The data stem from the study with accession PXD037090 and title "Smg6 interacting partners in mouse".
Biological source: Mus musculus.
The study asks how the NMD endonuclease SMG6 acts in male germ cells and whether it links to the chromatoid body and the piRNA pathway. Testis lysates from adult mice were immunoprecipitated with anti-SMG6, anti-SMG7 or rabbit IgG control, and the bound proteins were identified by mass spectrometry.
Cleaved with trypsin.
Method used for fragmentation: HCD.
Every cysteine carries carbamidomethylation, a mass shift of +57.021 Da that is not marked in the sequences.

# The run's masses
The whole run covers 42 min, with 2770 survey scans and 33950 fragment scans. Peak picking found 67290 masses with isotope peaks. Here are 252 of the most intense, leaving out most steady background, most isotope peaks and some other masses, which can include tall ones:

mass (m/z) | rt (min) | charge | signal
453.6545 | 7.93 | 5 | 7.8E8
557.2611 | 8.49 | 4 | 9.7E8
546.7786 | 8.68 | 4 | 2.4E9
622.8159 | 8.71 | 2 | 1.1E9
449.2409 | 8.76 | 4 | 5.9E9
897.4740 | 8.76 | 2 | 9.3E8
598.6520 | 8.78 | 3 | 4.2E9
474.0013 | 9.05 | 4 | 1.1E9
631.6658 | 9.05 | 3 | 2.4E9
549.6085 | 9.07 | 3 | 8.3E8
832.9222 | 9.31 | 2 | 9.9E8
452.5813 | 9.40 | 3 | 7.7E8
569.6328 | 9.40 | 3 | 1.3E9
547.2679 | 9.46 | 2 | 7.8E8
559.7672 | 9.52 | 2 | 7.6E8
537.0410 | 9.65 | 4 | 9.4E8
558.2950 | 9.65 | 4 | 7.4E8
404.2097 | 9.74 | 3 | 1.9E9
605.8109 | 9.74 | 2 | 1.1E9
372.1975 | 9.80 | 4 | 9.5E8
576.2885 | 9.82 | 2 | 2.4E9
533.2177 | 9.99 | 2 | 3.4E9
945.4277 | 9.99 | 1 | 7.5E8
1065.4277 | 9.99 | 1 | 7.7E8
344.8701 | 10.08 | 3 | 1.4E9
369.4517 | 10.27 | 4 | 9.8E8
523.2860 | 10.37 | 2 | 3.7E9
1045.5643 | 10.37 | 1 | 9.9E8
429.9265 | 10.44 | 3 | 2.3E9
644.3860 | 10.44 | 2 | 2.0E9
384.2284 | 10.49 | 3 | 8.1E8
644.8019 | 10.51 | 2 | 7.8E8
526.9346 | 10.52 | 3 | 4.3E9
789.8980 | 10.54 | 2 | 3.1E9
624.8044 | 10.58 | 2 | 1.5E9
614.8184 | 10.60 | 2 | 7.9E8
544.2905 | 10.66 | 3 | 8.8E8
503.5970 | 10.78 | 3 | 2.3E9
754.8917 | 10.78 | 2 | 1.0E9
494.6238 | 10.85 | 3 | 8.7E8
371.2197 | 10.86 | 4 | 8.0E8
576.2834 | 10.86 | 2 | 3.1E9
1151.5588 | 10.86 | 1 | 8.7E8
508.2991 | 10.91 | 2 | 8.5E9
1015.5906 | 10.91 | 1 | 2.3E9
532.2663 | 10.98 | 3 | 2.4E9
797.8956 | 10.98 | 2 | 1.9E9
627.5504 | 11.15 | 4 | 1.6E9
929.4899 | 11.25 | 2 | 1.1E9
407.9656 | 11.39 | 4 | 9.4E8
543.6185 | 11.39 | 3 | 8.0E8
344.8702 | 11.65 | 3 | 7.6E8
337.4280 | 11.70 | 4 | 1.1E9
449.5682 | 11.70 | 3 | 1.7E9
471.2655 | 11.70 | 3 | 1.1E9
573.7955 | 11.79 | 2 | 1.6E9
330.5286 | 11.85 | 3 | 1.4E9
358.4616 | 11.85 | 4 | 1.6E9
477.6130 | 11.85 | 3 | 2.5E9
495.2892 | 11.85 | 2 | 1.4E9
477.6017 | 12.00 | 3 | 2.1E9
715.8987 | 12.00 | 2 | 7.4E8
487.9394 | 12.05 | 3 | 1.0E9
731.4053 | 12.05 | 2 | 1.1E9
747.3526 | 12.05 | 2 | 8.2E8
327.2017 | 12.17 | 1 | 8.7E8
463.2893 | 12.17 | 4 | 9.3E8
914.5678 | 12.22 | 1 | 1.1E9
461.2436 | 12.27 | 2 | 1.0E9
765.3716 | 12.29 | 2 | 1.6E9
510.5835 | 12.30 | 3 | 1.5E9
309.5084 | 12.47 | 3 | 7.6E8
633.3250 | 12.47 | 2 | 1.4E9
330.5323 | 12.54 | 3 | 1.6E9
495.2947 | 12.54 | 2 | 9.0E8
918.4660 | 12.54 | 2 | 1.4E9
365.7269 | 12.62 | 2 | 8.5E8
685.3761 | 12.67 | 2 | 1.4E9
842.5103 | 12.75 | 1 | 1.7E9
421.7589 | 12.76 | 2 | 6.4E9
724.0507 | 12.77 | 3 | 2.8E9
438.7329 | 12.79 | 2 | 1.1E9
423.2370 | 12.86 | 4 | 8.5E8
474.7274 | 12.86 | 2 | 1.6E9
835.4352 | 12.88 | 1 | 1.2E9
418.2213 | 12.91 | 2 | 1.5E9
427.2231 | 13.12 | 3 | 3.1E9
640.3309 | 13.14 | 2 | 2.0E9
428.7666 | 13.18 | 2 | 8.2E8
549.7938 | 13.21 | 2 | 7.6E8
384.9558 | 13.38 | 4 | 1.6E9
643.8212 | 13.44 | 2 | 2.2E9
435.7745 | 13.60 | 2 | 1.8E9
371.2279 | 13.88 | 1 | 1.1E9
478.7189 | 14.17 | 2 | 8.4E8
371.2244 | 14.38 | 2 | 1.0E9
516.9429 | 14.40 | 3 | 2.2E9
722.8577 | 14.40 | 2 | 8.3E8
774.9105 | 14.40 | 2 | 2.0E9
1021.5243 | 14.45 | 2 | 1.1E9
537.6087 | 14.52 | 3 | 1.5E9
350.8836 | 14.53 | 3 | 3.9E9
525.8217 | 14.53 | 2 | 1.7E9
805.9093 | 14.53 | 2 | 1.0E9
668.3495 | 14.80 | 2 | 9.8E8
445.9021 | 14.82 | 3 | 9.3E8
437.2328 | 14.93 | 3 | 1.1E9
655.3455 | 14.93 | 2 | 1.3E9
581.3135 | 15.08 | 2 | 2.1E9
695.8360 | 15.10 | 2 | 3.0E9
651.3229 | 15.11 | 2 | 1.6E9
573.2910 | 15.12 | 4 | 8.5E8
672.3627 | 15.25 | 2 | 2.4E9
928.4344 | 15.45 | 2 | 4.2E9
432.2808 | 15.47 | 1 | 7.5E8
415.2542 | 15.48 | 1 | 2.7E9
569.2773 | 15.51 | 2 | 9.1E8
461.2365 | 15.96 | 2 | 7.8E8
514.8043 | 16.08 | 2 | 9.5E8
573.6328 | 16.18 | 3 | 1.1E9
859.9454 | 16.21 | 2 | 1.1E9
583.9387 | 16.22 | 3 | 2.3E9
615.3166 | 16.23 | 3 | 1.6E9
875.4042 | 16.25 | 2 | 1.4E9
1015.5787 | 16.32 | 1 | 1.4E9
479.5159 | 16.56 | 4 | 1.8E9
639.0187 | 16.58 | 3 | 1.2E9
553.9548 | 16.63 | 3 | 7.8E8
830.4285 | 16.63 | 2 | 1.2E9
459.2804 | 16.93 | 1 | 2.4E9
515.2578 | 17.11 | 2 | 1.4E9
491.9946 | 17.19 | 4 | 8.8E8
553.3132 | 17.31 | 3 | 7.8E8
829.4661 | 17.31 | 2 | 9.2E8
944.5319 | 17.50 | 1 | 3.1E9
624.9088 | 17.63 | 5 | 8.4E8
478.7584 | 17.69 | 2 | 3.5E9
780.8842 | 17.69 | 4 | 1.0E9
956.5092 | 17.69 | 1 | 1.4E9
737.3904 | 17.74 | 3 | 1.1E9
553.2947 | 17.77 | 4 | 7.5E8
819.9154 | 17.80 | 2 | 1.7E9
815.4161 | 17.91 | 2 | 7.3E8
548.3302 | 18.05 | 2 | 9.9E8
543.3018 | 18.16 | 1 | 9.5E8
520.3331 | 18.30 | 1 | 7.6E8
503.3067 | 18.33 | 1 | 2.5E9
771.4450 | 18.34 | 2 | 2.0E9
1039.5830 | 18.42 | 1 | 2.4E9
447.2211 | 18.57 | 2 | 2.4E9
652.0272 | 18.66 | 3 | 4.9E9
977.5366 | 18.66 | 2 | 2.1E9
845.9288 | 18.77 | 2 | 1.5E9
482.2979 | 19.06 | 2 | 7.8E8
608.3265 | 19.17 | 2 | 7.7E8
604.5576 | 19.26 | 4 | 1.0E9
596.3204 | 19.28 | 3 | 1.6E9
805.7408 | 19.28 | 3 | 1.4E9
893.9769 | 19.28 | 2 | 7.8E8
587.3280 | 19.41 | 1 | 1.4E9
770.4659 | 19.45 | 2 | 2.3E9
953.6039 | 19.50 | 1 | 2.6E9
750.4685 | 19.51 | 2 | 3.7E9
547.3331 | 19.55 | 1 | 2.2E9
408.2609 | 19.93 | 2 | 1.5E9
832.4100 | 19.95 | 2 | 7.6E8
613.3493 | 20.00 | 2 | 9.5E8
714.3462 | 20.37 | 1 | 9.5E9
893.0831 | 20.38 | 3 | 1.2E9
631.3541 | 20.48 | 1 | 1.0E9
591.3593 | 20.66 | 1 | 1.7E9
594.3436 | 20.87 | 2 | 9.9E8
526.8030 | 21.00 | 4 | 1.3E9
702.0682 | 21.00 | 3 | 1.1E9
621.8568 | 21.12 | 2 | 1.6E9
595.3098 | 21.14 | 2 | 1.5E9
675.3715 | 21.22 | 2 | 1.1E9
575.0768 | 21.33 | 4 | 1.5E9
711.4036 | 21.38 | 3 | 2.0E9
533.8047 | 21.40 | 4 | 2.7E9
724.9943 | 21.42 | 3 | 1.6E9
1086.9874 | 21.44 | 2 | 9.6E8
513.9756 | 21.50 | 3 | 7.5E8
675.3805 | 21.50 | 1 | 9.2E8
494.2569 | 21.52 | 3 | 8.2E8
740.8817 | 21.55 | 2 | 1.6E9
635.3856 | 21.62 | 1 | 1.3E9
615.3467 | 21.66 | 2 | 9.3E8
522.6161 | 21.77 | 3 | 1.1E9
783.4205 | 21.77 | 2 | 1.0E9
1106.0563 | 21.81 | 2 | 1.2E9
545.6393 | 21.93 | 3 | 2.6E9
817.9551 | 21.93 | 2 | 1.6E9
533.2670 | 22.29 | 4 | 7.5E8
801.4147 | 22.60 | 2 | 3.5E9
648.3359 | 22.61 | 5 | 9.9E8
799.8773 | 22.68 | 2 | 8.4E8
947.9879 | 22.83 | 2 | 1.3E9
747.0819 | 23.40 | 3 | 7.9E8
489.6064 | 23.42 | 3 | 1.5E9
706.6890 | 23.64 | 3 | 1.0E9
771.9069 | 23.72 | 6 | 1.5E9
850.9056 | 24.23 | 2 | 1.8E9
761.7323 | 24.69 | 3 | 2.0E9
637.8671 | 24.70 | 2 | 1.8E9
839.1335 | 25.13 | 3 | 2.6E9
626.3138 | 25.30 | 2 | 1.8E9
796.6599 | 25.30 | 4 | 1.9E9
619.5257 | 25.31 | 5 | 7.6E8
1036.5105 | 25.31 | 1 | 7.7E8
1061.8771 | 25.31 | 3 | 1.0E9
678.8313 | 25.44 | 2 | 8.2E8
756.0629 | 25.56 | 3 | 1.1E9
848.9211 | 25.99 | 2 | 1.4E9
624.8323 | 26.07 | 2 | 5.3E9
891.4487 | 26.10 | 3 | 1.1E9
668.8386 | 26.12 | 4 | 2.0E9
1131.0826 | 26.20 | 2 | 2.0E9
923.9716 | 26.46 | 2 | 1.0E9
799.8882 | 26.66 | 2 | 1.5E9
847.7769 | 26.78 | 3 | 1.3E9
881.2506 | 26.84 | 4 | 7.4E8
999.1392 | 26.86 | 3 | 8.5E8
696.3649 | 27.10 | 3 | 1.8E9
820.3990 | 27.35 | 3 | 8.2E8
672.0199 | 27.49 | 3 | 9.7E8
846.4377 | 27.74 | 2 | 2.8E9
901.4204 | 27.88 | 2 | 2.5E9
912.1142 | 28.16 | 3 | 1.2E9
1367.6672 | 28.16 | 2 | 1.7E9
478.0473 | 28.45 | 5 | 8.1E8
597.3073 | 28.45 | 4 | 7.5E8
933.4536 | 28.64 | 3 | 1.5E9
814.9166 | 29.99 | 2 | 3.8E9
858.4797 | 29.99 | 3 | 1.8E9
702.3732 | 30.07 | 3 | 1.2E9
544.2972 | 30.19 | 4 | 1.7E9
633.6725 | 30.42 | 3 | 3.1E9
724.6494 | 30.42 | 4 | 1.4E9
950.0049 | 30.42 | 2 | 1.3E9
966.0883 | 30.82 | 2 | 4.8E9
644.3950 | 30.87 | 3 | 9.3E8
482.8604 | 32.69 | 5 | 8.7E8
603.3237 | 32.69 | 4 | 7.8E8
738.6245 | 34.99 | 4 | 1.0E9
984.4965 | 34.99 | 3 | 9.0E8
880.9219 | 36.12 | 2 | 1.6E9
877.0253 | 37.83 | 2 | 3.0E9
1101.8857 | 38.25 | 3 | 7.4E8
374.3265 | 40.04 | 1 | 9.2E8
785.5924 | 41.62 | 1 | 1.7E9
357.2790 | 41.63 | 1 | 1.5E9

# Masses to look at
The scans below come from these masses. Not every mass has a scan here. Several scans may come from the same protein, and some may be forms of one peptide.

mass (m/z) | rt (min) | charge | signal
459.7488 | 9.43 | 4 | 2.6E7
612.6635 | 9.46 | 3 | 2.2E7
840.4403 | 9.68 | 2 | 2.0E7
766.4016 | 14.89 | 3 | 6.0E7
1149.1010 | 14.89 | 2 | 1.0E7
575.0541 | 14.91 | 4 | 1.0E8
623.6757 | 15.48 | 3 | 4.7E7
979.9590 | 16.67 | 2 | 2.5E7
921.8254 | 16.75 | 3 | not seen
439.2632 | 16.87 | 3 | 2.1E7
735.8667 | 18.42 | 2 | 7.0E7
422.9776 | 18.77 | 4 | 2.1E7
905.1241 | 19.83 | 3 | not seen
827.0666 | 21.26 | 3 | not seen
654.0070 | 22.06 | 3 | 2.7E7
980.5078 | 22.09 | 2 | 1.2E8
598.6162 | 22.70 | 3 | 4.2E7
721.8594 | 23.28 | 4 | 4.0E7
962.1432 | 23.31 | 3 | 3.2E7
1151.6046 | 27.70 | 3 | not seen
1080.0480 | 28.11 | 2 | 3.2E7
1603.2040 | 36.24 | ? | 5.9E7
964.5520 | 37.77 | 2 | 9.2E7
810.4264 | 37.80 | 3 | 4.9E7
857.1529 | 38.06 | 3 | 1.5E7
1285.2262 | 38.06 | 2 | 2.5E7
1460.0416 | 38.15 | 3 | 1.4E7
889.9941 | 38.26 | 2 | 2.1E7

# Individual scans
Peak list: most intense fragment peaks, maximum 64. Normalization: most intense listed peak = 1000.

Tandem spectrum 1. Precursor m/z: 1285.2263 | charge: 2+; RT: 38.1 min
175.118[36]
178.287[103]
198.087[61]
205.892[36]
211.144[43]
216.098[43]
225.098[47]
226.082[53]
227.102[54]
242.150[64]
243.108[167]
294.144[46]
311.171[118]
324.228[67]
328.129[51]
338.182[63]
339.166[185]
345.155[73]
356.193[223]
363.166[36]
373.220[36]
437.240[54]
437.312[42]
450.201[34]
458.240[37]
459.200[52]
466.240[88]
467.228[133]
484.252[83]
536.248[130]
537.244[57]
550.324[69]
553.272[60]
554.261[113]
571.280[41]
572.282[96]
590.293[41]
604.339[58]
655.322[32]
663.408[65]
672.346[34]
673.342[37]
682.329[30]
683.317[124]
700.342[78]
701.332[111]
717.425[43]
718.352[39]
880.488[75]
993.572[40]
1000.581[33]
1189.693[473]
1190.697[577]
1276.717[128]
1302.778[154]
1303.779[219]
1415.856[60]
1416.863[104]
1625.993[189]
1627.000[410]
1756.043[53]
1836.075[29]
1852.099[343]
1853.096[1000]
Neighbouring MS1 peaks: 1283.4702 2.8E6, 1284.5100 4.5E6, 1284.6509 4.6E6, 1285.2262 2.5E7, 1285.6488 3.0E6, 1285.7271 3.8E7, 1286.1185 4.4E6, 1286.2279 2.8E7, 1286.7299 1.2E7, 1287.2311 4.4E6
Peak identities:
1190.70	y10 13C
1189.69	y10
1852.10	y16
356.19	b3
1303.78	y11 13C
1625.99	y14
339.17	b3-NH3
243.11	b2
1302.78	y11
467.23	b4-NH3
1276.72	precursor-NH3++
554.26	b5-NH3
466.24	b4-H2O
484.25	b4
700.34	b6-H2O
880.49	y7
345.16	internal-QSF-H2O
550.32	internal-PEPLI
324.23	internal-PLI
663.41	internal-PEPLII
242.15	internal-LQ
338.18	b3-H2O
198.09	internal-QS-H2O
553.27	b5-H2O
1415.86	y12
604.34	y5
437.24	internal-PEPL
227.10	internal-PE
226.08	b2-NH3
225.10	b2-H2O
211.14	internal-PL
717.43	y6
216.10	internal-QS
437.31	internal-PLII
571.28	b5
993.57	y8
718.35	b6
175.12	y1
363.17	internal-QSF
Peptide call: QNLQSFPEPLIIPVLYLTNLTR 99%
Protein: Bromodomain adjacent to zinc finger domain protein 1A (Baz1a, O88379)

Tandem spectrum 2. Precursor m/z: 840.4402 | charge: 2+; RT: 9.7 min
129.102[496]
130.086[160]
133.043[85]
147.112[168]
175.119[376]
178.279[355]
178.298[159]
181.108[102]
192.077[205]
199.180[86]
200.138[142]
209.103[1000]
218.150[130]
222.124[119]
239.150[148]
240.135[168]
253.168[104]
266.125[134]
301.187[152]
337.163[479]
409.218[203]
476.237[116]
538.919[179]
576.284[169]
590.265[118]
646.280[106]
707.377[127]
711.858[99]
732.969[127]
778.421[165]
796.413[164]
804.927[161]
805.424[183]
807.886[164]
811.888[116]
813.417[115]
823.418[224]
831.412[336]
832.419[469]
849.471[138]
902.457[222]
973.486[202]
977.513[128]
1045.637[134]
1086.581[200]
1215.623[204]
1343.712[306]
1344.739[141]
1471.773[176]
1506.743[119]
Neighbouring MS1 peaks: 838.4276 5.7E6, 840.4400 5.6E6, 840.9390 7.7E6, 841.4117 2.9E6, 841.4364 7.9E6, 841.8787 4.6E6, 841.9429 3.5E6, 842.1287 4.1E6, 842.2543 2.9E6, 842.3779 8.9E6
Peak identities:
209.10	b2
129.10	y1-H2O
337.16	b3
832.42	b8-NH3
831.41	y7
1343.71	y12
902.46	y8
1215.62	y11
973.49	y9
1086.58	y10
805.42	y14++ 13C
1471.77	y13
576.28	b5-H2O
147.11	y1
778.42	b7
796.41	y14-NH3++
804.93	y14++
130.09	y1-NH3
200.14	y2-H2O
849.47	b8
266.13	internal-HQ
218.15	y2
977.51	b9
707.38	b6
476.24	y4
813.42	y7-H2O
181.11	a2
Peptide call: AHQKELAAQLNEEAK 99%
Protein: FACT complex subunit SPT16 (Supt16h, Q920B9)

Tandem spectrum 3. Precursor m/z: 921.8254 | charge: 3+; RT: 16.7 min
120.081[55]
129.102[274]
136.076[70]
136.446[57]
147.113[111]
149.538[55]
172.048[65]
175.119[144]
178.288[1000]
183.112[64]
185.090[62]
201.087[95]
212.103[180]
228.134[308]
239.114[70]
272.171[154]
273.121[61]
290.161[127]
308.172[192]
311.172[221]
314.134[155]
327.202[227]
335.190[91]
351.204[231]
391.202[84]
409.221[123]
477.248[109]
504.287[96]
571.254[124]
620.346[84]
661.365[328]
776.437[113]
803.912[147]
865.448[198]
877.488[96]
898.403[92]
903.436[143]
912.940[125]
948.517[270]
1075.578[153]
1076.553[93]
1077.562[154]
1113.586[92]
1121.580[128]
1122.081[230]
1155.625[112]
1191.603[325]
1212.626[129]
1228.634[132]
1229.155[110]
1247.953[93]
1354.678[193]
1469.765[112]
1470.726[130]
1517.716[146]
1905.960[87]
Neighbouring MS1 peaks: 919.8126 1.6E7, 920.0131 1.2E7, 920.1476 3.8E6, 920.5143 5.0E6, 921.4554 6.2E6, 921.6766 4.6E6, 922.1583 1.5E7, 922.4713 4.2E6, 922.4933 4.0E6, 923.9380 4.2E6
Peak identities:
1122.08	y20++ 13C
308.17	b3
1075.58	y9
803.91	y14++
175.12	y1
1228.63	y22++
1212.63	y10
1121.58	y20++
290.16	b3-H2O
409.22	b4
776.44	b15++
1469.77	y13
1229.16	b23-H2O++
504.29	b5-H2O
391.20	b4-H2O
620.35	y5
273.12	internal-SAN
120.08	F immonium
Peptide call: GLHTLHSANIIHGSLHQNNVFALNR 90%
Protein: Serine/threonine-protein kinase 31 (Stk31, Q99MW1)

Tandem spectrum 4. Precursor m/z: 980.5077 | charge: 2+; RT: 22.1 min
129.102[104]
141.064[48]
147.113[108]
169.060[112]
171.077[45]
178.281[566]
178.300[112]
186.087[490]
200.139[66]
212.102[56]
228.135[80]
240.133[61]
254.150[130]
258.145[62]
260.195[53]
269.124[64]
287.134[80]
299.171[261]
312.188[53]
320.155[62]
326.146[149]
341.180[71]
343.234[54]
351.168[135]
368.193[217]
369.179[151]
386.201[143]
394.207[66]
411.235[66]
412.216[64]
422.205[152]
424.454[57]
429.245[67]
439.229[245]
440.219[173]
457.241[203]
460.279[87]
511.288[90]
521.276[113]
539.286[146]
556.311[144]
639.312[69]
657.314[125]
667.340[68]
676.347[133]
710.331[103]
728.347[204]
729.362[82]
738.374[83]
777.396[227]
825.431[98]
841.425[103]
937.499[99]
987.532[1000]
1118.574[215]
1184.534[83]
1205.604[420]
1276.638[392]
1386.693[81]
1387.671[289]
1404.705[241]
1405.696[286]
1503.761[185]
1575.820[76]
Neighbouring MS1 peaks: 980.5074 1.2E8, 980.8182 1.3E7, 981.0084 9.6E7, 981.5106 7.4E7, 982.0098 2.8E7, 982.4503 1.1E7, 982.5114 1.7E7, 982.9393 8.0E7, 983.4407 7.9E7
Peak identities:
987.53	y9
186.09	b2
1205.60	y11
1276.64	y12
1387.67	y13-NH3
1405.70	y13 13C
299.17	b3
439.23	b5-H2O
1404.71	y13
777.40	y7
368.19	b4-H2O
1118.57	y10
457.24	b5
1503.76	y14
440.22	b5-NH3
369.18	b4-NH3
539.29	b6-NH3
556.31	b6
386.20	b4
676.35	y6
169.06	b2-NH3
147.11	y1
129.10	y1-H2O
460.28	y4
738.37	b8-NH3
1386.69	y13-H2O
287.13	internal-QAS
228.14	internal-NL
667.34	b7-NH3
429.25	a5
200.14	internal-NL-CO
269.12	internal-QAS-H2O
258.15	internal-SAV
240.13	internal-SAV-H2O
260.20	y2
312.19	internal-PLT
Peptide call: ANLSAVQASMPLTSEEALK 98%
Protein: Serine/threonine-protein kinase 31 (Stk31, Q99MW1)

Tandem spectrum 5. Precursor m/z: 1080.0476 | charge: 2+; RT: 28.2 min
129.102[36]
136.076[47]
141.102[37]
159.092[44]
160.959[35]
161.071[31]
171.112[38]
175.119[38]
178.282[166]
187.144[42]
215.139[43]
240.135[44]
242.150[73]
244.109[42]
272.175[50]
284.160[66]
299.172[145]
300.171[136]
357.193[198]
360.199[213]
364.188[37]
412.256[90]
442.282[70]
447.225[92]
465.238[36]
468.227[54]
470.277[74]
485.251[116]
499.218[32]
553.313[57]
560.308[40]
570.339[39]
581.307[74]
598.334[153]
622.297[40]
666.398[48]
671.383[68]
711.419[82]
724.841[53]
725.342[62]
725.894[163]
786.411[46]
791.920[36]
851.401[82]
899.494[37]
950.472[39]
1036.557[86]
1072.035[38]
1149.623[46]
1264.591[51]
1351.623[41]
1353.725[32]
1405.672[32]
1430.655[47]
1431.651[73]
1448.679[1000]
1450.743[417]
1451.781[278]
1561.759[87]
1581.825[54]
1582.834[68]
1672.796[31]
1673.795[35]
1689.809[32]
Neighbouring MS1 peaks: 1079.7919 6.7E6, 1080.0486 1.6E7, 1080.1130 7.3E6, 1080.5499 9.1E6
Peak identities:
1448.68	y13
360.20	y3
357.19	b3
598.33	b5
299.17	internal-GLQ
300.17	b2
485.25	internal-WGLQ
412.26	internal-GLQI
1561.76	y14
711.42	b6
851.40	y7
470.28	b4
581.31	b5-NH3
242.15	internal-LQ
1431.65	y13-NH3
442.28	a4
725.34	y13++ 13C
724.84	y13++
1264.59	y11
272.18	a2
1430.66	y13-H2O
159.09	W immonium
244.11	internal-WG
1351.62	y12
622.30	y5
950.47	y8
570.34	a5
171.11	internal-GL
175.12	y1
1673.80	y15-NH3 13C
1689.81	y15
499.22	internal-PSGQE
1672.80	y15-NH3
Peptide call: LWGLQIPSGQEVTQFDQGR 99%
Protein: Serine/threonine-protein kinase 31 (Stk31, Q99MW1)

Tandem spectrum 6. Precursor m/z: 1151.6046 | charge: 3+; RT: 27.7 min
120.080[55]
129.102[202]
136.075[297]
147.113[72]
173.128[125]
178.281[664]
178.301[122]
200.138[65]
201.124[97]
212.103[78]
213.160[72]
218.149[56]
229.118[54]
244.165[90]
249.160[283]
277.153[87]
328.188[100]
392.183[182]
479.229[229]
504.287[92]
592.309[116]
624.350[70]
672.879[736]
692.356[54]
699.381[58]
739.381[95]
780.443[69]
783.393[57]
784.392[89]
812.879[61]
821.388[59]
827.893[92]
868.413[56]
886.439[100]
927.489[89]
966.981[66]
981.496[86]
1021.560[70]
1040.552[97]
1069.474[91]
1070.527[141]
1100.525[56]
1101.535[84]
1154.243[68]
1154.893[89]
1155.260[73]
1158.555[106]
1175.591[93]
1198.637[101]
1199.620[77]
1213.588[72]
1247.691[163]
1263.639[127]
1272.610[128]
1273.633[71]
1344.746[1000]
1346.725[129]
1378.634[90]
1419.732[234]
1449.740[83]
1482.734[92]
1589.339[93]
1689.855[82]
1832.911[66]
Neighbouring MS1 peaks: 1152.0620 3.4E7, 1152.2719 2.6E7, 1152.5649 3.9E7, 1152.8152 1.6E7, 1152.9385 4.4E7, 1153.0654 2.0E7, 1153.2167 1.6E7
Peak identities:
1344.75	y12
672.88	y12++
136.08	Y immonium
249.16	a2
129.10	y1-H2O
392.18	b3
1247.69	y11
328.19	internal-DIV
827.89	b14++
1069.47	b9
277.15	b2
147.11	y1
624.35	y11++
120.08	F immonium
Peptide call: YIDYGNTEILNRSDIVEIPPELQFSSIAKK 60%
Protein: Serine/threonine-protein kinase 31 (Stk31, Q99MW1), if the peptide is right

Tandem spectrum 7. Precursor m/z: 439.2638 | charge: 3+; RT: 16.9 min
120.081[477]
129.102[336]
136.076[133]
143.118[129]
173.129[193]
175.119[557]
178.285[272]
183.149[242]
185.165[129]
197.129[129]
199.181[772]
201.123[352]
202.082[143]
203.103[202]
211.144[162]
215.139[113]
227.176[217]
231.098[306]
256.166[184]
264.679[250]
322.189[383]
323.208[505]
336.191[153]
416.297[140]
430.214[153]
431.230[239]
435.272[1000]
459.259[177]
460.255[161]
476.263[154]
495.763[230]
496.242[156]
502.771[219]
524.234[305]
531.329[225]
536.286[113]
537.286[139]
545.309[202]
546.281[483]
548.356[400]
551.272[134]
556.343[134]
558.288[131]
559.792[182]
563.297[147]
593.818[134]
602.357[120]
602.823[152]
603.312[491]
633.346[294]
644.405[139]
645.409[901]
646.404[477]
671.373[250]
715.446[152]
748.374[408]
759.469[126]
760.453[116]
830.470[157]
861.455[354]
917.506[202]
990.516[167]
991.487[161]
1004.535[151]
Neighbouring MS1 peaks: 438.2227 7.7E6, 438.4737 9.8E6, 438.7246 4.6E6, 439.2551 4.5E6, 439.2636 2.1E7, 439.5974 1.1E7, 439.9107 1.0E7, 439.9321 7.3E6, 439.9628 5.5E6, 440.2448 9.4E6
Peak identities:
435.27	y3
645.41	y5
175.12	y1
323.21	y5++
120.08	F immonium
548.36	y4
322.19	y2
129.10	b2++
671.37	b6
531.33	y4-NH3
336.19	b6++
556.34	b5
Peptide call: KKDAIDPLLFR 99%
Protein: Bromodomain adjacent to zinc finger domain protein 1A (Baz1a, O88379)

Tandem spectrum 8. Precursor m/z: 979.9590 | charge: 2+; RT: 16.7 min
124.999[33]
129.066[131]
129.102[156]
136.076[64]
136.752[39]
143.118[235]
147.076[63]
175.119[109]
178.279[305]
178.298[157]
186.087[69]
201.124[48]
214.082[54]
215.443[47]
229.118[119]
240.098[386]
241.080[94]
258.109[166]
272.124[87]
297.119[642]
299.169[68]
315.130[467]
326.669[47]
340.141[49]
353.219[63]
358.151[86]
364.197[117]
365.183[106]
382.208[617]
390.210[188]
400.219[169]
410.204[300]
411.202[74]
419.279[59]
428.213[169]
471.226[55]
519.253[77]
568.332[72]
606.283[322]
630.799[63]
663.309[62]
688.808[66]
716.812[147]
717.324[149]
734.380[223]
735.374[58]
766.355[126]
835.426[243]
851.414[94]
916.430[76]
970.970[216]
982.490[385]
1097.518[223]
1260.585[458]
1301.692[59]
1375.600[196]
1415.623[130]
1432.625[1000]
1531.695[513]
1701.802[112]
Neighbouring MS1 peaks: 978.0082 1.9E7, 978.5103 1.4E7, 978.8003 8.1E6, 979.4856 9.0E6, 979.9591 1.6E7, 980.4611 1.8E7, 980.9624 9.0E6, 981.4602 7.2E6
Peak identities:
1432.63	y12
297.12	b3-H2O
1531.70	y13
315.13	b3
1260.59	y10
240.10	b2-H2O
982.49	y8
606.28	y5
410.20	b4-H2O
835.43	y7
1097.52	y9
734.38	y6
1375.60	y11
390.21	y3
428.21	b4
400.22	a4
258.11	b2
716.81	y12++
1415.62	y12-NH3
766.36	y13++
1701.80	y15
175.12	y1
851.41	y15++
241.08	b2-NH3
272.12	internal-VGD
519.25	y4
186.09	internal-QG
299.17	internal-QGI
136.08	Y immonium
630.80	y10++
Peptide call: EQGIVGDYDFTKSESQR 99%
Protein: Serine/threonine-protein kinase 31 (Stk31, Q99MW1)

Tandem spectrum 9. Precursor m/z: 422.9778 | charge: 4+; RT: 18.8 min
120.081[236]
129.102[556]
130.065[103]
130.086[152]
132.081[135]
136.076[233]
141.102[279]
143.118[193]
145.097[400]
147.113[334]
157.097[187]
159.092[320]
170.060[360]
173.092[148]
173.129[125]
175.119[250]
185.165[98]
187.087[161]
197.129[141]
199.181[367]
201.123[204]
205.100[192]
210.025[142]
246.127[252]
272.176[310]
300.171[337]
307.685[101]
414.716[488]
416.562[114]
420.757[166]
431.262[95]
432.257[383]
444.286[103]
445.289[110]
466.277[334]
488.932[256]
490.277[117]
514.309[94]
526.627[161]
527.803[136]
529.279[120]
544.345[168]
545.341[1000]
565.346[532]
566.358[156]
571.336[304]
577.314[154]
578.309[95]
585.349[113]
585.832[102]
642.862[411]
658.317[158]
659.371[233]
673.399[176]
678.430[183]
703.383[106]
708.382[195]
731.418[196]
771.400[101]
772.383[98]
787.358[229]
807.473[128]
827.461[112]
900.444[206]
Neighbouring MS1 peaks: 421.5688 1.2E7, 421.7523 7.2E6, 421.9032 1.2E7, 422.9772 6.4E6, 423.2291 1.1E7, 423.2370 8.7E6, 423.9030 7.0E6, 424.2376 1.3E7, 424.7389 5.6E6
Peak identities:
129.10	y1-H2O
642.86	y11++
145.10	a2
147.11	y1
708.38	y12++
577.31	y5
130.09	y1-NH3
173.09	b2
585.35	y10++
827.46	y7
Peptide call: TATMDLTKHLESTLK 90%
Protein: Serine/threonine-protein kinase 31 (Stk31, Q99MW1)

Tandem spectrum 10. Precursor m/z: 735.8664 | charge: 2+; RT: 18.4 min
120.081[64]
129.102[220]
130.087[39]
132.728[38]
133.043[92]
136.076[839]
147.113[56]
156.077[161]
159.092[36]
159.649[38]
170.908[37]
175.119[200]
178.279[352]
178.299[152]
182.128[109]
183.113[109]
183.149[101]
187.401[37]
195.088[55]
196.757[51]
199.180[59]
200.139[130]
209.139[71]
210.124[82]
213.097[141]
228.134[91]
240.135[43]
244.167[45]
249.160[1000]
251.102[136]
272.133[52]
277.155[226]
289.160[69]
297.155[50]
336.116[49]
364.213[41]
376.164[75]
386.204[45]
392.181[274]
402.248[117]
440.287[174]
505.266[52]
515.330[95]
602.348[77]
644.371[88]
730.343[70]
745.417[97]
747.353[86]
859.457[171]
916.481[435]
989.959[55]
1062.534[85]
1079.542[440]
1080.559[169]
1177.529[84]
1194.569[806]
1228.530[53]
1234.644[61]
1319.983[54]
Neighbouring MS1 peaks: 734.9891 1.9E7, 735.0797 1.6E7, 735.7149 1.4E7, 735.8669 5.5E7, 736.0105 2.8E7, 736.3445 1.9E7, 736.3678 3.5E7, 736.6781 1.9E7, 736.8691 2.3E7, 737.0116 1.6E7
Peak identities:
249.16	a2
136.08	Y immonium
1194.57	y10
1079.54	y9
916.48	y8
392.18	b3
277.16	b2
175.12	y1
859.46	y7
200.14	internal-LN-CO
402.25	y3
745.42	y6
515.33	y4
228.13	internal-LN
644.37	y5
1062.53	y9-NH3
1177.53	y10-NH3
289.16	y2
272.13	y2-NH3
336.12	internal-DYG
364.21	y6-H2O++
Peptide call: YIDYGNTEILNR 99%
Protein: Serine/threonine-protein kinase 31 (Stk31, Q99MW1)

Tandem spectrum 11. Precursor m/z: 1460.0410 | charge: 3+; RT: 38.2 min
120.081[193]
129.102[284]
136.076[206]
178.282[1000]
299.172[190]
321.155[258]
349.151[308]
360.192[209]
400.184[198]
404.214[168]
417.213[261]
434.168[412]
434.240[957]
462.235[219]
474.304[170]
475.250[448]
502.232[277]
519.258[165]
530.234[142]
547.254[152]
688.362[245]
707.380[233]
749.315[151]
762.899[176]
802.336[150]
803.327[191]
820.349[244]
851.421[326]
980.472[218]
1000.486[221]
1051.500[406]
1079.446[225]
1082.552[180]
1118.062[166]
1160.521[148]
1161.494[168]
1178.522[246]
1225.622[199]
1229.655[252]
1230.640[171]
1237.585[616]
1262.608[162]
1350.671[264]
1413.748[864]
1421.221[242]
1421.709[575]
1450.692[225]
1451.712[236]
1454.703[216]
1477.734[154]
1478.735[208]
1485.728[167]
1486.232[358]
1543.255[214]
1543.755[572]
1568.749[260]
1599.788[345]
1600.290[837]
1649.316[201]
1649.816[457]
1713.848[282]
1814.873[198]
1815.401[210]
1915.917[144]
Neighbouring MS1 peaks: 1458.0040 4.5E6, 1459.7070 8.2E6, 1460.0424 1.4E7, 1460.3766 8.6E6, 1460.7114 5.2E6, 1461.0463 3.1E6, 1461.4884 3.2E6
Peak identities:
1600.29	y28++
1237.59	y10
1421.71	y25++
1543.76	y27++
1649.82	y29++
475.25	y4
434.17	b4
1051.50	y9
1486.23	y26++
851.42	y7
129.10	y1-H2O
1713.85	y30++
1350.67	y11
417.21	y7-H2O++
1178.52	b11
688.36	y6
820.35	b8
1079.45	b10
980.47	y8
136.08	Y immonium
1225.62	y21++
400.18	internal-GNDL
1814.87	y32++
120.08	F immonium
803.33	b8-NH3
299.17	internal-VAQ
404.21	y3
1161.49	b11-NH3
519.26	a5
1477.73	y26-NH3++
547.25	b5
749.32	b7
802.34	b8-H2O
1160.52	b11-H2O
1915.92	y34++
Peptide call: FGNDLSDAMQVLDEGSFTTLASLN[Deamidated]ELEKIWAEYNVAQEK at M+1 75%; alternatively FGNDLSDAMQVLDEGSFTTLASLNELEKIWAEYNVAQEK at M+2 15%
Either deamidation, or the instrument picked a heavier isotope.
Protein: Serine/threonine-protein kinase 31 (Stk31, Q99MW1)

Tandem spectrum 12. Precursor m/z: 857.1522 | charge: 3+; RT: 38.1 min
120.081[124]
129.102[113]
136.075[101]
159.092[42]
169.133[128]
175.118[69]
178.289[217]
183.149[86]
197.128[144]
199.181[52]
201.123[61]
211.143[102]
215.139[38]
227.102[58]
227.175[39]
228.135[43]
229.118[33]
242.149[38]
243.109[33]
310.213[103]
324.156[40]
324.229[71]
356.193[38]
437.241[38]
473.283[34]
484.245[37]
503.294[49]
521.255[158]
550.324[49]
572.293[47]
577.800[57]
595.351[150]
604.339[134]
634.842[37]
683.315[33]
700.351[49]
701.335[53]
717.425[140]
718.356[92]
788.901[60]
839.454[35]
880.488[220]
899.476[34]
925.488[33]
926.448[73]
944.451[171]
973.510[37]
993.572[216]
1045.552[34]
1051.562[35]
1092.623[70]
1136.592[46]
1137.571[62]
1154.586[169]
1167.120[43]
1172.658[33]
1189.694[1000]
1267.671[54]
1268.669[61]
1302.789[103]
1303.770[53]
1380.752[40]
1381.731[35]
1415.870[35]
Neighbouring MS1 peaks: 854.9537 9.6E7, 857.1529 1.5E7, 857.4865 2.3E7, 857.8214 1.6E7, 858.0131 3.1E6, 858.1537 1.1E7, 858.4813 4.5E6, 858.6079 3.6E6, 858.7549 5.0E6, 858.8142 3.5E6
The same neutral mass as scan 1, at another charge and at about the same time. Recurring here: that scan's y1, y5, y6, y7, y8, y10, y11 and y12.
Peak identities:
1189.69	y10
880.49	y7
993.57	y8
944.45	b8
1154.59	b10
595.35	y10++
197.13	internal-PV
717.43	y6
604.34	y5
169.13	internal-PV-CO
120.08	F immonium
310.21	internal-IPV
1302.79	y11
211.14	internal-PL
136.08	Y immonium
718.36	b6
183.15	internal-PL-CO
926.45	b8-H2O
324.23	internal-PLI
175.12	y1
1137.57	b10-NH3
1268.67	b11 13C
227.10	internal-PE
1267.67	b11
199.18	internal-LI-CO
550.32	internal-PEPLI
503.29	y4
700.35	b6-H2O
228.14	internal-NL
324.16	internal-PEP
1380.75	b12
227.18	internal-LI
215.14	internal-LT
242.15	internal-LQ
437.24	internal-PEPL
356.19	b3
484.25	b4
1415.87	y12
243.11	b2
1172.66	y10-NH3
Peptide call: QNLQSFPEPLIIPVLYLTNLTR 99%
Protein: Bromodomain adjacent to zinc finger domain protein 1A (Baz1a, O88379)

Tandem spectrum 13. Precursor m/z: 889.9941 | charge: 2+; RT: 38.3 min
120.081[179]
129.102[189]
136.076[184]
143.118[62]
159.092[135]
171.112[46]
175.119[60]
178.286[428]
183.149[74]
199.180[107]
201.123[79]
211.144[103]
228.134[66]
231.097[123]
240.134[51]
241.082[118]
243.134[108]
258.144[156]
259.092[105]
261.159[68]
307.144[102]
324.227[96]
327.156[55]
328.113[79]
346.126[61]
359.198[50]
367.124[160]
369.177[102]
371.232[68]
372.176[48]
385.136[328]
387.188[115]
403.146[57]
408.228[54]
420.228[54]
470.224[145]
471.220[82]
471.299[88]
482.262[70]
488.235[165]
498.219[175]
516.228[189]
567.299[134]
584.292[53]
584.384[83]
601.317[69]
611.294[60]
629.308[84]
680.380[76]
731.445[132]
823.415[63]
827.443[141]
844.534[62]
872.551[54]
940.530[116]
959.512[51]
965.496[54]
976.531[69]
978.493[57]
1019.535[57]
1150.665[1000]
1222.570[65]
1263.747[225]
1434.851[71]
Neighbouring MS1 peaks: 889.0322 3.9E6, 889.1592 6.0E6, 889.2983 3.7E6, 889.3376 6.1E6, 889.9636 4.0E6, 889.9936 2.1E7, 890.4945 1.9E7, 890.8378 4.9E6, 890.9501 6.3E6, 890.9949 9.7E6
Peak identities:
1150.67	y9
385.14	b4-H2O
1263.75	y10
129.10	y1-H2O
516.23	b5
120.08	F immonium
498.22	b5-H2O
488.24	a5
258.14	internal-SGL
827.44	y6
567.30	y4
731.45	internal-PLIFLF
231.10	a2
241.08	b2-H2O
940.53	y7
387.19	internal-ESGL
259.09	b2
211.14	internal-LP
307.14	y2
324.23	internal-LLP
471.30	internal-PLIF
629.31	b6
584.38	internal-PLIFL
328.11	b3-H2O
680.38	y5
183.15	internal-LP-CO
601.32	a6
261.16	internal-IF
143.12	internal-GL-CO
346.13	b3
611.29	b6-H2O
403.15	b4
408.23	internal-FLF
420.23	y3
240.13	internal-SGL-H2O
171.11	internal-GL
Peptide call: EESGLLPLIFLFLCK 99%
Protein: Serine/threonine-protein kinase 31 (Stk31, Q99MW1)

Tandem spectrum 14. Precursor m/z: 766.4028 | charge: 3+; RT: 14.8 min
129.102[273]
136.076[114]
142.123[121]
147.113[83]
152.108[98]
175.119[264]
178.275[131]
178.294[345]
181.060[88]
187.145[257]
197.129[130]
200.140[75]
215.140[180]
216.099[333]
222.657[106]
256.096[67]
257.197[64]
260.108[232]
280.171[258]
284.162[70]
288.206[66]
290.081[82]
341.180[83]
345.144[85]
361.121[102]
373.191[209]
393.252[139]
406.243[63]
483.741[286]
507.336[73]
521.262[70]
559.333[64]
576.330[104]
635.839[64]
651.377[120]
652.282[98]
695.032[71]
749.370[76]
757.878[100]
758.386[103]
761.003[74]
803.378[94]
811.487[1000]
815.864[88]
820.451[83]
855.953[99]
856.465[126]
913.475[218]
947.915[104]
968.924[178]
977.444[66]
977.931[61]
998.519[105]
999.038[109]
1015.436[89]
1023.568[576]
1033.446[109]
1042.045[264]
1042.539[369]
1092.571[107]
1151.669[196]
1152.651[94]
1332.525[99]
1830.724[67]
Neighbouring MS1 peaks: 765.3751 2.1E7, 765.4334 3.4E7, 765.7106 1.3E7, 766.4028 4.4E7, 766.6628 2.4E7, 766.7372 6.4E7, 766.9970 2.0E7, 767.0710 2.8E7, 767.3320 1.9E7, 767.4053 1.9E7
Peak identities:
811.49	y7
1023.57	y9
1042.54	y19++ 13C
1042.05	y19++
175.12	y1
187.15	a2
913.48	y16++
1151.67	y10
215.14	b2
197.13	b2-H2O
1092.57	y20++
998.52	y18++
576.33	y10++
361.12	internal-ACE
855.95	y15++
820.45	y14++
341.18	b4-H2O
695.03	y19+++
284.16	b3-H2O
288.21	y2
406.24	y7++
Peptide call: LTSGIDACEAKKPDPNQLALR 99%
Protein: Serine/threonine-protein kinase 31 (Stk31, Q99MW1)

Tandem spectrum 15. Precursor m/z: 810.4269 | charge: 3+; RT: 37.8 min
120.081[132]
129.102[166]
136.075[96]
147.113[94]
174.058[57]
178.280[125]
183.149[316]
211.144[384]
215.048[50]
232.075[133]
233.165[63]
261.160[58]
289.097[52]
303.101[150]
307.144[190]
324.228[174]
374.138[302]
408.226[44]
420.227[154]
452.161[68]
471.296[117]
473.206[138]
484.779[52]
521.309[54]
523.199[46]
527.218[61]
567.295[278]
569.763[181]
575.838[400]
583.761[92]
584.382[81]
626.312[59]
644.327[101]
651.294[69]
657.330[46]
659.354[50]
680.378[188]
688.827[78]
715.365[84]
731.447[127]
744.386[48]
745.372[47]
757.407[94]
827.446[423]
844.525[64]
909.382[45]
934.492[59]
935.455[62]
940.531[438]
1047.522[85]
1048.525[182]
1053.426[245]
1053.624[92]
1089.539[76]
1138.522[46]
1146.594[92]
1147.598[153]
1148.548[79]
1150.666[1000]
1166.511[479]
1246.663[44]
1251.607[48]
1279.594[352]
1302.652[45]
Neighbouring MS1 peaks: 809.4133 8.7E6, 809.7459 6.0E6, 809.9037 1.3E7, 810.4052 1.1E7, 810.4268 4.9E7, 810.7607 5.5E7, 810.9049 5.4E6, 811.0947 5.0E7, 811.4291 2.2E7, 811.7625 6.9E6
Against scan 13, this peptide measures about 650.29 Da heavier. Recurring here: that scan's y2, y3, y4, y5, y6, y7 and y9. Shifted by that mass: scan 13's b2 to 909.38 (b8 here), b4 to 1053.43 (b10 here), b5 to 1166.51 (b11 here), b6 to 1279.59 (b12 here).
Peak identities:
1150.67	y9
1166.51	b11
940.53	y7
827.45	y6
575.84	y9++
211.14	internal-LP
1279.59	b12
183.15	internal-LP-CO
567.30	y4
1053.43	b10
307.14	y2
680.38	y5
324.23	internal-LLP
129.10	y1-H2O
420.23	y3
232.08	b2
120.08	F immonium
731.45	internal-PLIFLF
471.30	internal-PLIF
136.08	Y immonium
147.11	y1
1053.62	y8
583.76	b11++
584.38	internal-PLIFL
688.83	b13++
651.29	b6
452.16	b4
233.17	internal-IF-CO
527.22	b10++
261.16	internal-IF
521.31	internal-IFLF
289.10	b3
1251.61	a12
745.37	b14++
523.20	b5
1138.52	a11
909.38	b8
408.23	internal-FLF
Peptide call: ACGYAKEESGLLPLIFLFLCK 99%
Protein: Serine/threonine-protein kinase 31 (Stk31, Q99MW1)

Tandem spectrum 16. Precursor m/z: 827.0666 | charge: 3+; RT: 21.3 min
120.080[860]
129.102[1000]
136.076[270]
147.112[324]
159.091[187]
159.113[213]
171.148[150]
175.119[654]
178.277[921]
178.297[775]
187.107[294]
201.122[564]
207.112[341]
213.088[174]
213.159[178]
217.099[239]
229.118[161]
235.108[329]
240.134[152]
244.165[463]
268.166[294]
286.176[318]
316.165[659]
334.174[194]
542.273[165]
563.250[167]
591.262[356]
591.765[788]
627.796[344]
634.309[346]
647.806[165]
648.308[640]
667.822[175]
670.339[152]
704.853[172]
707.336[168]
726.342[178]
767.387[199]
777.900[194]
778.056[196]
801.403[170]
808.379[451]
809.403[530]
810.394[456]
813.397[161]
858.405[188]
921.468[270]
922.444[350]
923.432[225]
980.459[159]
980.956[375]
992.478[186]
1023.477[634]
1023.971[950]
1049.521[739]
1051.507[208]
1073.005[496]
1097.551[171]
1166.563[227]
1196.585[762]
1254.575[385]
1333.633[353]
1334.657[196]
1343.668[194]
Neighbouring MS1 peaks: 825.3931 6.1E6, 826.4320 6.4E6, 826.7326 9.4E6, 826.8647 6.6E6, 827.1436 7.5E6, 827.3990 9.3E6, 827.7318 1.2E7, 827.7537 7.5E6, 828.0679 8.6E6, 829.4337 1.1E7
Peak identities:
1023.97	y18++ 13C
120.08	F immonium
1196.59	y11
1049.52	y10
316.17	b3-H2O
175.12	y1
1023.48	y18++
1073.01	y19++
808.38	y7
1333.63	y12
922.44	y16++
207.11	a2
235.11	b2
286.18	internal-SVV
268.17	internal-SVV-H2O
921.47	y8
217.10	b2-H2O
334.17	b3
858.41	y15++
707.34	y6
Peptide call: FSVVSDKNHMHFGAITCAMGIR at M+1 99%
Protein: FACT complex subunit SPT16 (Supt16h, Q920B9)

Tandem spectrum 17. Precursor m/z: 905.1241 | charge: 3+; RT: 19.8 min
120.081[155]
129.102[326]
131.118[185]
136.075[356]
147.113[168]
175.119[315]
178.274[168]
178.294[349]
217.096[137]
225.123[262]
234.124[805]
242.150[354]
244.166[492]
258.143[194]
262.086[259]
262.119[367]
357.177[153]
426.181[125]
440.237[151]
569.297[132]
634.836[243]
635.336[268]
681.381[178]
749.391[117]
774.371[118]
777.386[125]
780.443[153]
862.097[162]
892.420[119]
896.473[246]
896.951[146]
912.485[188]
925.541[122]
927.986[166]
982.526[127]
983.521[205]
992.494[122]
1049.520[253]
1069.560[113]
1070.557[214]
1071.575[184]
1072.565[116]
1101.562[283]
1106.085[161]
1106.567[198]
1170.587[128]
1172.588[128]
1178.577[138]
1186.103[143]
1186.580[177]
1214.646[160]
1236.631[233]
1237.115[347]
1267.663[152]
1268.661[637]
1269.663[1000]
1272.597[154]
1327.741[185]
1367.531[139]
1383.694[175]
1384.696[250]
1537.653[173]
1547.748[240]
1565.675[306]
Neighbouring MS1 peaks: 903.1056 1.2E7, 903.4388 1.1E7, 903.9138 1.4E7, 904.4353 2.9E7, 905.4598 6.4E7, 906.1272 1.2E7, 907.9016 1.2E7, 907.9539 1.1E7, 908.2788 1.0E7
Peak identities:
242.15	b2
129.10	y1-H2O
1101.56	y9
225.12	b2-NH3
1049.52	y18++
1236.63	y21++
983.52	y17-H2O++
258.14	y2-NH3
1327.74	y11
147.11	y1
927.99	y16++
1106.09	y19++
1214.65	y10
1186.10	y20++
992.49	y17++
Peptide call: IQTCLNENEGNILIAERNEVQQK 90%
Protein: Serine/threonine-protein kinase 31 (Stk31, Q99MW1)
Likely also present: NFYDPTSAMVLQQHR (2+), giving y1 175.12, b2 262.12, y3 440.24, y5 681.38, y6 780.44, y8 982.53, y9 1069.56, y11 1267.66

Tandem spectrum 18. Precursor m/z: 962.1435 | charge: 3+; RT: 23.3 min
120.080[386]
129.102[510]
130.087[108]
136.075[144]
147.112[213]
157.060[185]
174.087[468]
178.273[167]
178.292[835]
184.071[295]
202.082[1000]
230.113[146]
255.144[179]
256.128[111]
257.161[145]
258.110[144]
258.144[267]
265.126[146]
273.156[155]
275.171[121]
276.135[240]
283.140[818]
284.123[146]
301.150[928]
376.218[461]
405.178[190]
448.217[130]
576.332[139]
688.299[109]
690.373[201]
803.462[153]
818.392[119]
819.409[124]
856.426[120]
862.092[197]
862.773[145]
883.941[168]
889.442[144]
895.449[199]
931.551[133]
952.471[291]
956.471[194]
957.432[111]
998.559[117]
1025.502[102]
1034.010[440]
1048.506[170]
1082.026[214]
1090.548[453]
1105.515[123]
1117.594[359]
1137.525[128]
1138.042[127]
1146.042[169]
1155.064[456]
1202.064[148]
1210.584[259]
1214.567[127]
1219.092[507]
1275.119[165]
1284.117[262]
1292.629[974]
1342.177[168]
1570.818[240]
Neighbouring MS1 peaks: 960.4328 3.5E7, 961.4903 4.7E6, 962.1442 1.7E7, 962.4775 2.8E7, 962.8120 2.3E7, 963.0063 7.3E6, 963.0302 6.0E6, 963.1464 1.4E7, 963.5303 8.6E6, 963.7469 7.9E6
Peak identities:
202.08	b2
1292.63	y20++
301.15	b3
283.14	b3-H2O
129.10	y1-H2O
1219.09	y19++
174.09	a2
376.22	y3
1090.55	y17++
1034.01	y16++
120.08	F immonium
184.07	b2-H2O
952.47	y15++
258.14	y2-NH3
1284.12	y20-NH3++
1210.58	y19-NH3++
276.14	internal-FQ
1082.03	y17-NH3++
147.11	y1
690.37	y6
862.09	y20+++
956.47	precursor-NH3+++
405.18	internal-FQE
1146.04	b18-H2O++
883.94	y14++
1342.18	y21++
273.16	a3
803.46	y7
230.11	internal-TQ
284.12	b3-NH3
257.16	y2-H2O
258.11	internal-QE
136.08	Y immonium
576.33	y5
931.55	y8
448.22	b4
275.17	y2
818.39	b7
688.30	b6-NH3
130.09	y1-NH3
1025.50	y16-NH3++
Peptide call: NSVFQEIYHEREEYEKLNSLTQK 99%
Protein: Serine/threonine-protein kinase 31 (Stk31, Q99MW1)

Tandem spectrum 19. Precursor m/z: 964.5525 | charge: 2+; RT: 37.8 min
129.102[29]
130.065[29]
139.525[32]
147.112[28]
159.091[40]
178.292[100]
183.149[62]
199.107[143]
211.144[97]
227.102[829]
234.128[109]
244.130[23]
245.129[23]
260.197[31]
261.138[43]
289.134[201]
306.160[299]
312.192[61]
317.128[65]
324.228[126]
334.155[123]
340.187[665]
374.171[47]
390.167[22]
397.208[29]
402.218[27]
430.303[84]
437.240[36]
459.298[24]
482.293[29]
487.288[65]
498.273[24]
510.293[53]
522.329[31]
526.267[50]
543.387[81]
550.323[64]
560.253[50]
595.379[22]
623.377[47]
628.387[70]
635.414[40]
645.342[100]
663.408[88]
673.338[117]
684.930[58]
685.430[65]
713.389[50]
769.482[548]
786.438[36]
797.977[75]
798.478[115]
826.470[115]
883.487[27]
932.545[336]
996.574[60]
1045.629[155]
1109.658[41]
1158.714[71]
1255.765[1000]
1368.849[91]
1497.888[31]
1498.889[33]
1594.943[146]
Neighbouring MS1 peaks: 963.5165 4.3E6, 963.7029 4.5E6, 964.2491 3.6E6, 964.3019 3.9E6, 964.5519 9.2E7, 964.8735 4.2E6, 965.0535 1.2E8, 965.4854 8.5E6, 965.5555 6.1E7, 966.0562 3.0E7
Peak identities:
1255.77	y11
227.10	internal-PE
340.19	internal-PEL
769.48	y7
932.55	y8
306.16	a2
1045.63	y9
1594.94	y14
199.11	internal-PE-CO
324.23	internal-LPL
334.16	b2
673.34	b5
798.48	y14++ 13C
645.34	a5
211.14	internal-LP
1368.85	y12
663.41	internal-PELPLL
430.30	y4
543.39	y5
797.98	y14++
1158.71	y10
628.39	y11++
685.43	y12++ 13C
550.32	internal-PELPL
183.15	internal-LP-CO
684.93	y12++
510.29	internal-PEIGL
560.25	b4
713.39	internal-PLLYPE
623.38	internal-PEIGLL
374.17	internal-FPE
159.09	W immonium
437.24	internal-PELP
1498.89	y13 13C
260.20	y2
1497.89	y13
397.21	internal-PEIG
129.10	y1-H2O
147.11	y1
245.13	internal-FP
390.17	internal-YPE
Peptide call: WFPELPLLYPEIGLLK 99%
Protein: Serine/threonine-protein kinase 31 (Stk31, Q99MW1)

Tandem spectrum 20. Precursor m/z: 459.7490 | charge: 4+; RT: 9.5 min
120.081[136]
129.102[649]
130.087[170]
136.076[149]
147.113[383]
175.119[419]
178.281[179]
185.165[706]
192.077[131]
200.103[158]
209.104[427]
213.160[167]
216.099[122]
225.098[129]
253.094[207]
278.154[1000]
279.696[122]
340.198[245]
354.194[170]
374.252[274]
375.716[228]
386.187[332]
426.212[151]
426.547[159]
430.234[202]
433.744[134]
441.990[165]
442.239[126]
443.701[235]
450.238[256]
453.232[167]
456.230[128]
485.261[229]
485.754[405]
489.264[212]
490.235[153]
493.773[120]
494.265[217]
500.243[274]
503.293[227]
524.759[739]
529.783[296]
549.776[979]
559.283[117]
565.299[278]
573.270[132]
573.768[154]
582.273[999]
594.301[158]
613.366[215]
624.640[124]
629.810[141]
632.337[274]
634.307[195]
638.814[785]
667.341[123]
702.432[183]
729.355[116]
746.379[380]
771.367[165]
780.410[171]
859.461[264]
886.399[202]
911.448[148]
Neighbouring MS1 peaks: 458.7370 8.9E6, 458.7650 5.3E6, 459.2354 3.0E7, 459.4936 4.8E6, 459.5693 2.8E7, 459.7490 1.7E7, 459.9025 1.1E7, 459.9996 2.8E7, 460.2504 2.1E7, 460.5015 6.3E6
Relative to scan 2, the neutral mass is about 156.10 Da heavier. Recurring here: that scan's b2. Shifted by that mass: that scan's y2 to 374.25 (y3 here), y4 to 632.34 (y5 here).
Peak identities:
209.10	b2
175.12	y1
485.75	y8-NH3++
746.38	y6
529.78	y9++
565.30	y10++
374.25	y3
632.34	y5
859.46	y7
485.26	y8-H2O++
503.29	y4
494.27	y8++
489.26	b9++
430.23	y7++
354.19	b6++
441.99	y15++++
594.30	b5
442.24	y15++++ 13C
667.34	b12++
729.36	y6-NH3
Peptide call: AHQKELAAQLNEEAKR 99%
Protein: FACT complex subunit SPT16 (Supt16h, Q920B9)

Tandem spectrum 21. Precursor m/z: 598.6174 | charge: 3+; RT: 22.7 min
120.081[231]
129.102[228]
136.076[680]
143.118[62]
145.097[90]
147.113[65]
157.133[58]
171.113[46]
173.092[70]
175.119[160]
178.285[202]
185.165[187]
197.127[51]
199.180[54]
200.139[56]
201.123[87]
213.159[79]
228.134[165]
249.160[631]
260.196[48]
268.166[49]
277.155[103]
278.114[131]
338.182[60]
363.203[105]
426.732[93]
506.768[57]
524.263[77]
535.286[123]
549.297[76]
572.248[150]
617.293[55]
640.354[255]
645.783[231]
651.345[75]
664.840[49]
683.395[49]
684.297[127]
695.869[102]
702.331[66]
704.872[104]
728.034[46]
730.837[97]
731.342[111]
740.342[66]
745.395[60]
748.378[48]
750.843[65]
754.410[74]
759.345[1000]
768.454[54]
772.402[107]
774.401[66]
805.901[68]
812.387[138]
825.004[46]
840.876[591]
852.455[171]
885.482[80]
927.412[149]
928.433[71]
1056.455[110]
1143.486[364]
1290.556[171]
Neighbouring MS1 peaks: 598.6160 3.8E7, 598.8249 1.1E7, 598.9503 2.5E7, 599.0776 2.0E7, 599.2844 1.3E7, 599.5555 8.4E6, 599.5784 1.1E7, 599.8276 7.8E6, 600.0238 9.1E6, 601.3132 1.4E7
Peak identities:
759.35	y12++
136.08	Y immonium
249.16	a2
840.88	y13++
1143.49	y8
120.08	F immonium
645.78	y9++
1290.56	y9
228.13	internal-GGL
175.12	y1
572.25	y8++
927.41	y6
812.39	y5
278.11	internal-YGG
684.30	y4
731.34	y11++ 13C
1056.46	y7
277.16	b2
730.84	y11++
524.26	y3
651.35	b6
702.33	y10++
143.12	internal-GL-CO
338.18	y2
171.11	internal-GL
Peptide call: IYGGLFSEDKCWYR 99%
Protein: Serine/threonine-protein kinase 31 (Stk31, Q99MW1)

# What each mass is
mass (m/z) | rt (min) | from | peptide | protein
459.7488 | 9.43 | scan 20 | AHQKELAAQLNEEAKR | Supt16h
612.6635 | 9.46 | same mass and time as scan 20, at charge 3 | AHQKELAAQLNEEAKR | Supt16h
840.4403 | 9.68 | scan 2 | AHQKELAAQLNEEAK | Supt16h
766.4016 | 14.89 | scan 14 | LTSGIDACEAKKPDPNQLALR | Stk31
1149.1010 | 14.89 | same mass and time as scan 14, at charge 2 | LTSGIDACEAKKPDPNQLALR | Stk31
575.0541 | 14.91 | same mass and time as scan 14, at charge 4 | LTSGIDACEAKKPDPNQLALR | Stk31
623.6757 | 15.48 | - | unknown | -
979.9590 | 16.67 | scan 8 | EQGIVGDYDFTKSESQR | Stk31
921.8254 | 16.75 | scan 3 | GLHTLHSANIIHGSLHQNNVFALNR | Stk31
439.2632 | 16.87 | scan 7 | KKDAIDPLLFR | Baz1a
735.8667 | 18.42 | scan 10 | YIDYGNTEILNR | Stk31
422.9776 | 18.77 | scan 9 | TATMDLTKHLESTLK | Stk31
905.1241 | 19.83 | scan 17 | IQTCLNENEGNILIAERNEVQQK | Stk31
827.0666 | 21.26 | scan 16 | FSVVSDKNHMHFGAITCAMGIR at M+1 | Supt16h
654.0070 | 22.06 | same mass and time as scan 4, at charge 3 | ANLSAVQASMPLTSEEALK | Stk31
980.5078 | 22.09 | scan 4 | ANLSAVQASMPLTSEEALK | Stk31
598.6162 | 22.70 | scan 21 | IYGGLFSEDKCWYR | Stk31
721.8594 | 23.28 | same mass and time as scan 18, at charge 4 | NSVFQEIYHEREEYEKLNSLTQK | Stk31
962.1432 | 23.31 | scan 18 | NSVFQEIYHEREEYEKLNSLTQK | Stk31
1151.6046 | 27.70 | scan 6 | YIDYGNTEILNRSDIVEIPPELQFSSIAKK (uncertain) | Stk31, if the peptide is right
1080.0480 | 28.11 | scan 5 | LWGLQIPSGQEVTQFDQGR | Stk31
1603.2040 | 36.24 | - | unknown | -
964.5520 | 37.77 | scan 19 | WFPELPLLYPEIGLLK | Stk31
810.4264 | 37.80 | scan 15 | ACGYAKEESGLLPLIFLFLCK | Stk31
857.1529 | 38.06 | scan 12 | QNLQSFPEPLIIPVLYLTNLTR | Baz1a
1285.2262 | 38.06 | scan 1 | QNLQSFPEPLIIPVLYLTNLTR | Baz1a
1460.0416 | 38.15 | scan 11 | FGNDLSDAMQVLDEGSFTTLASLN[Deamidated]ELEKIWAEYNVAQEK at M+1 (uncertain) | Stk31
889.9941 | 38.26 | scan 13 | EESGLLPLIFLFLCK | Stk31

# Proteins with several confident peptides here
- Scans 1, 7 and 12: 2 peptides of Bromodomain adjacent to zinc finger domain protein 1A (Baz1a, O88379). These scans cover residues 76-97 and 181-191 of its 1555 residues.
- Scans 2, 16 and 20: 3 peptides of FACT complex subunit SPT16 (Supt16h, Q920B9). These scans cover residues 257-278 and 476-491 of its 1047 residues.
- Scans 3, 4, 5, 8, 9, 10, 11, 13, 14, 15, 17, 18, 19 and 21: 14 peptides of Serine/threonine-protein kinase 31 (Stk31, Q99MW1). These scans cover residues 84-97, 113-124, 145-163, 214-234, 343-357, 386-447, 677-715, 781-801, 816-834 and 842-883 of its 1018 residues. Scan 6 may belong here too.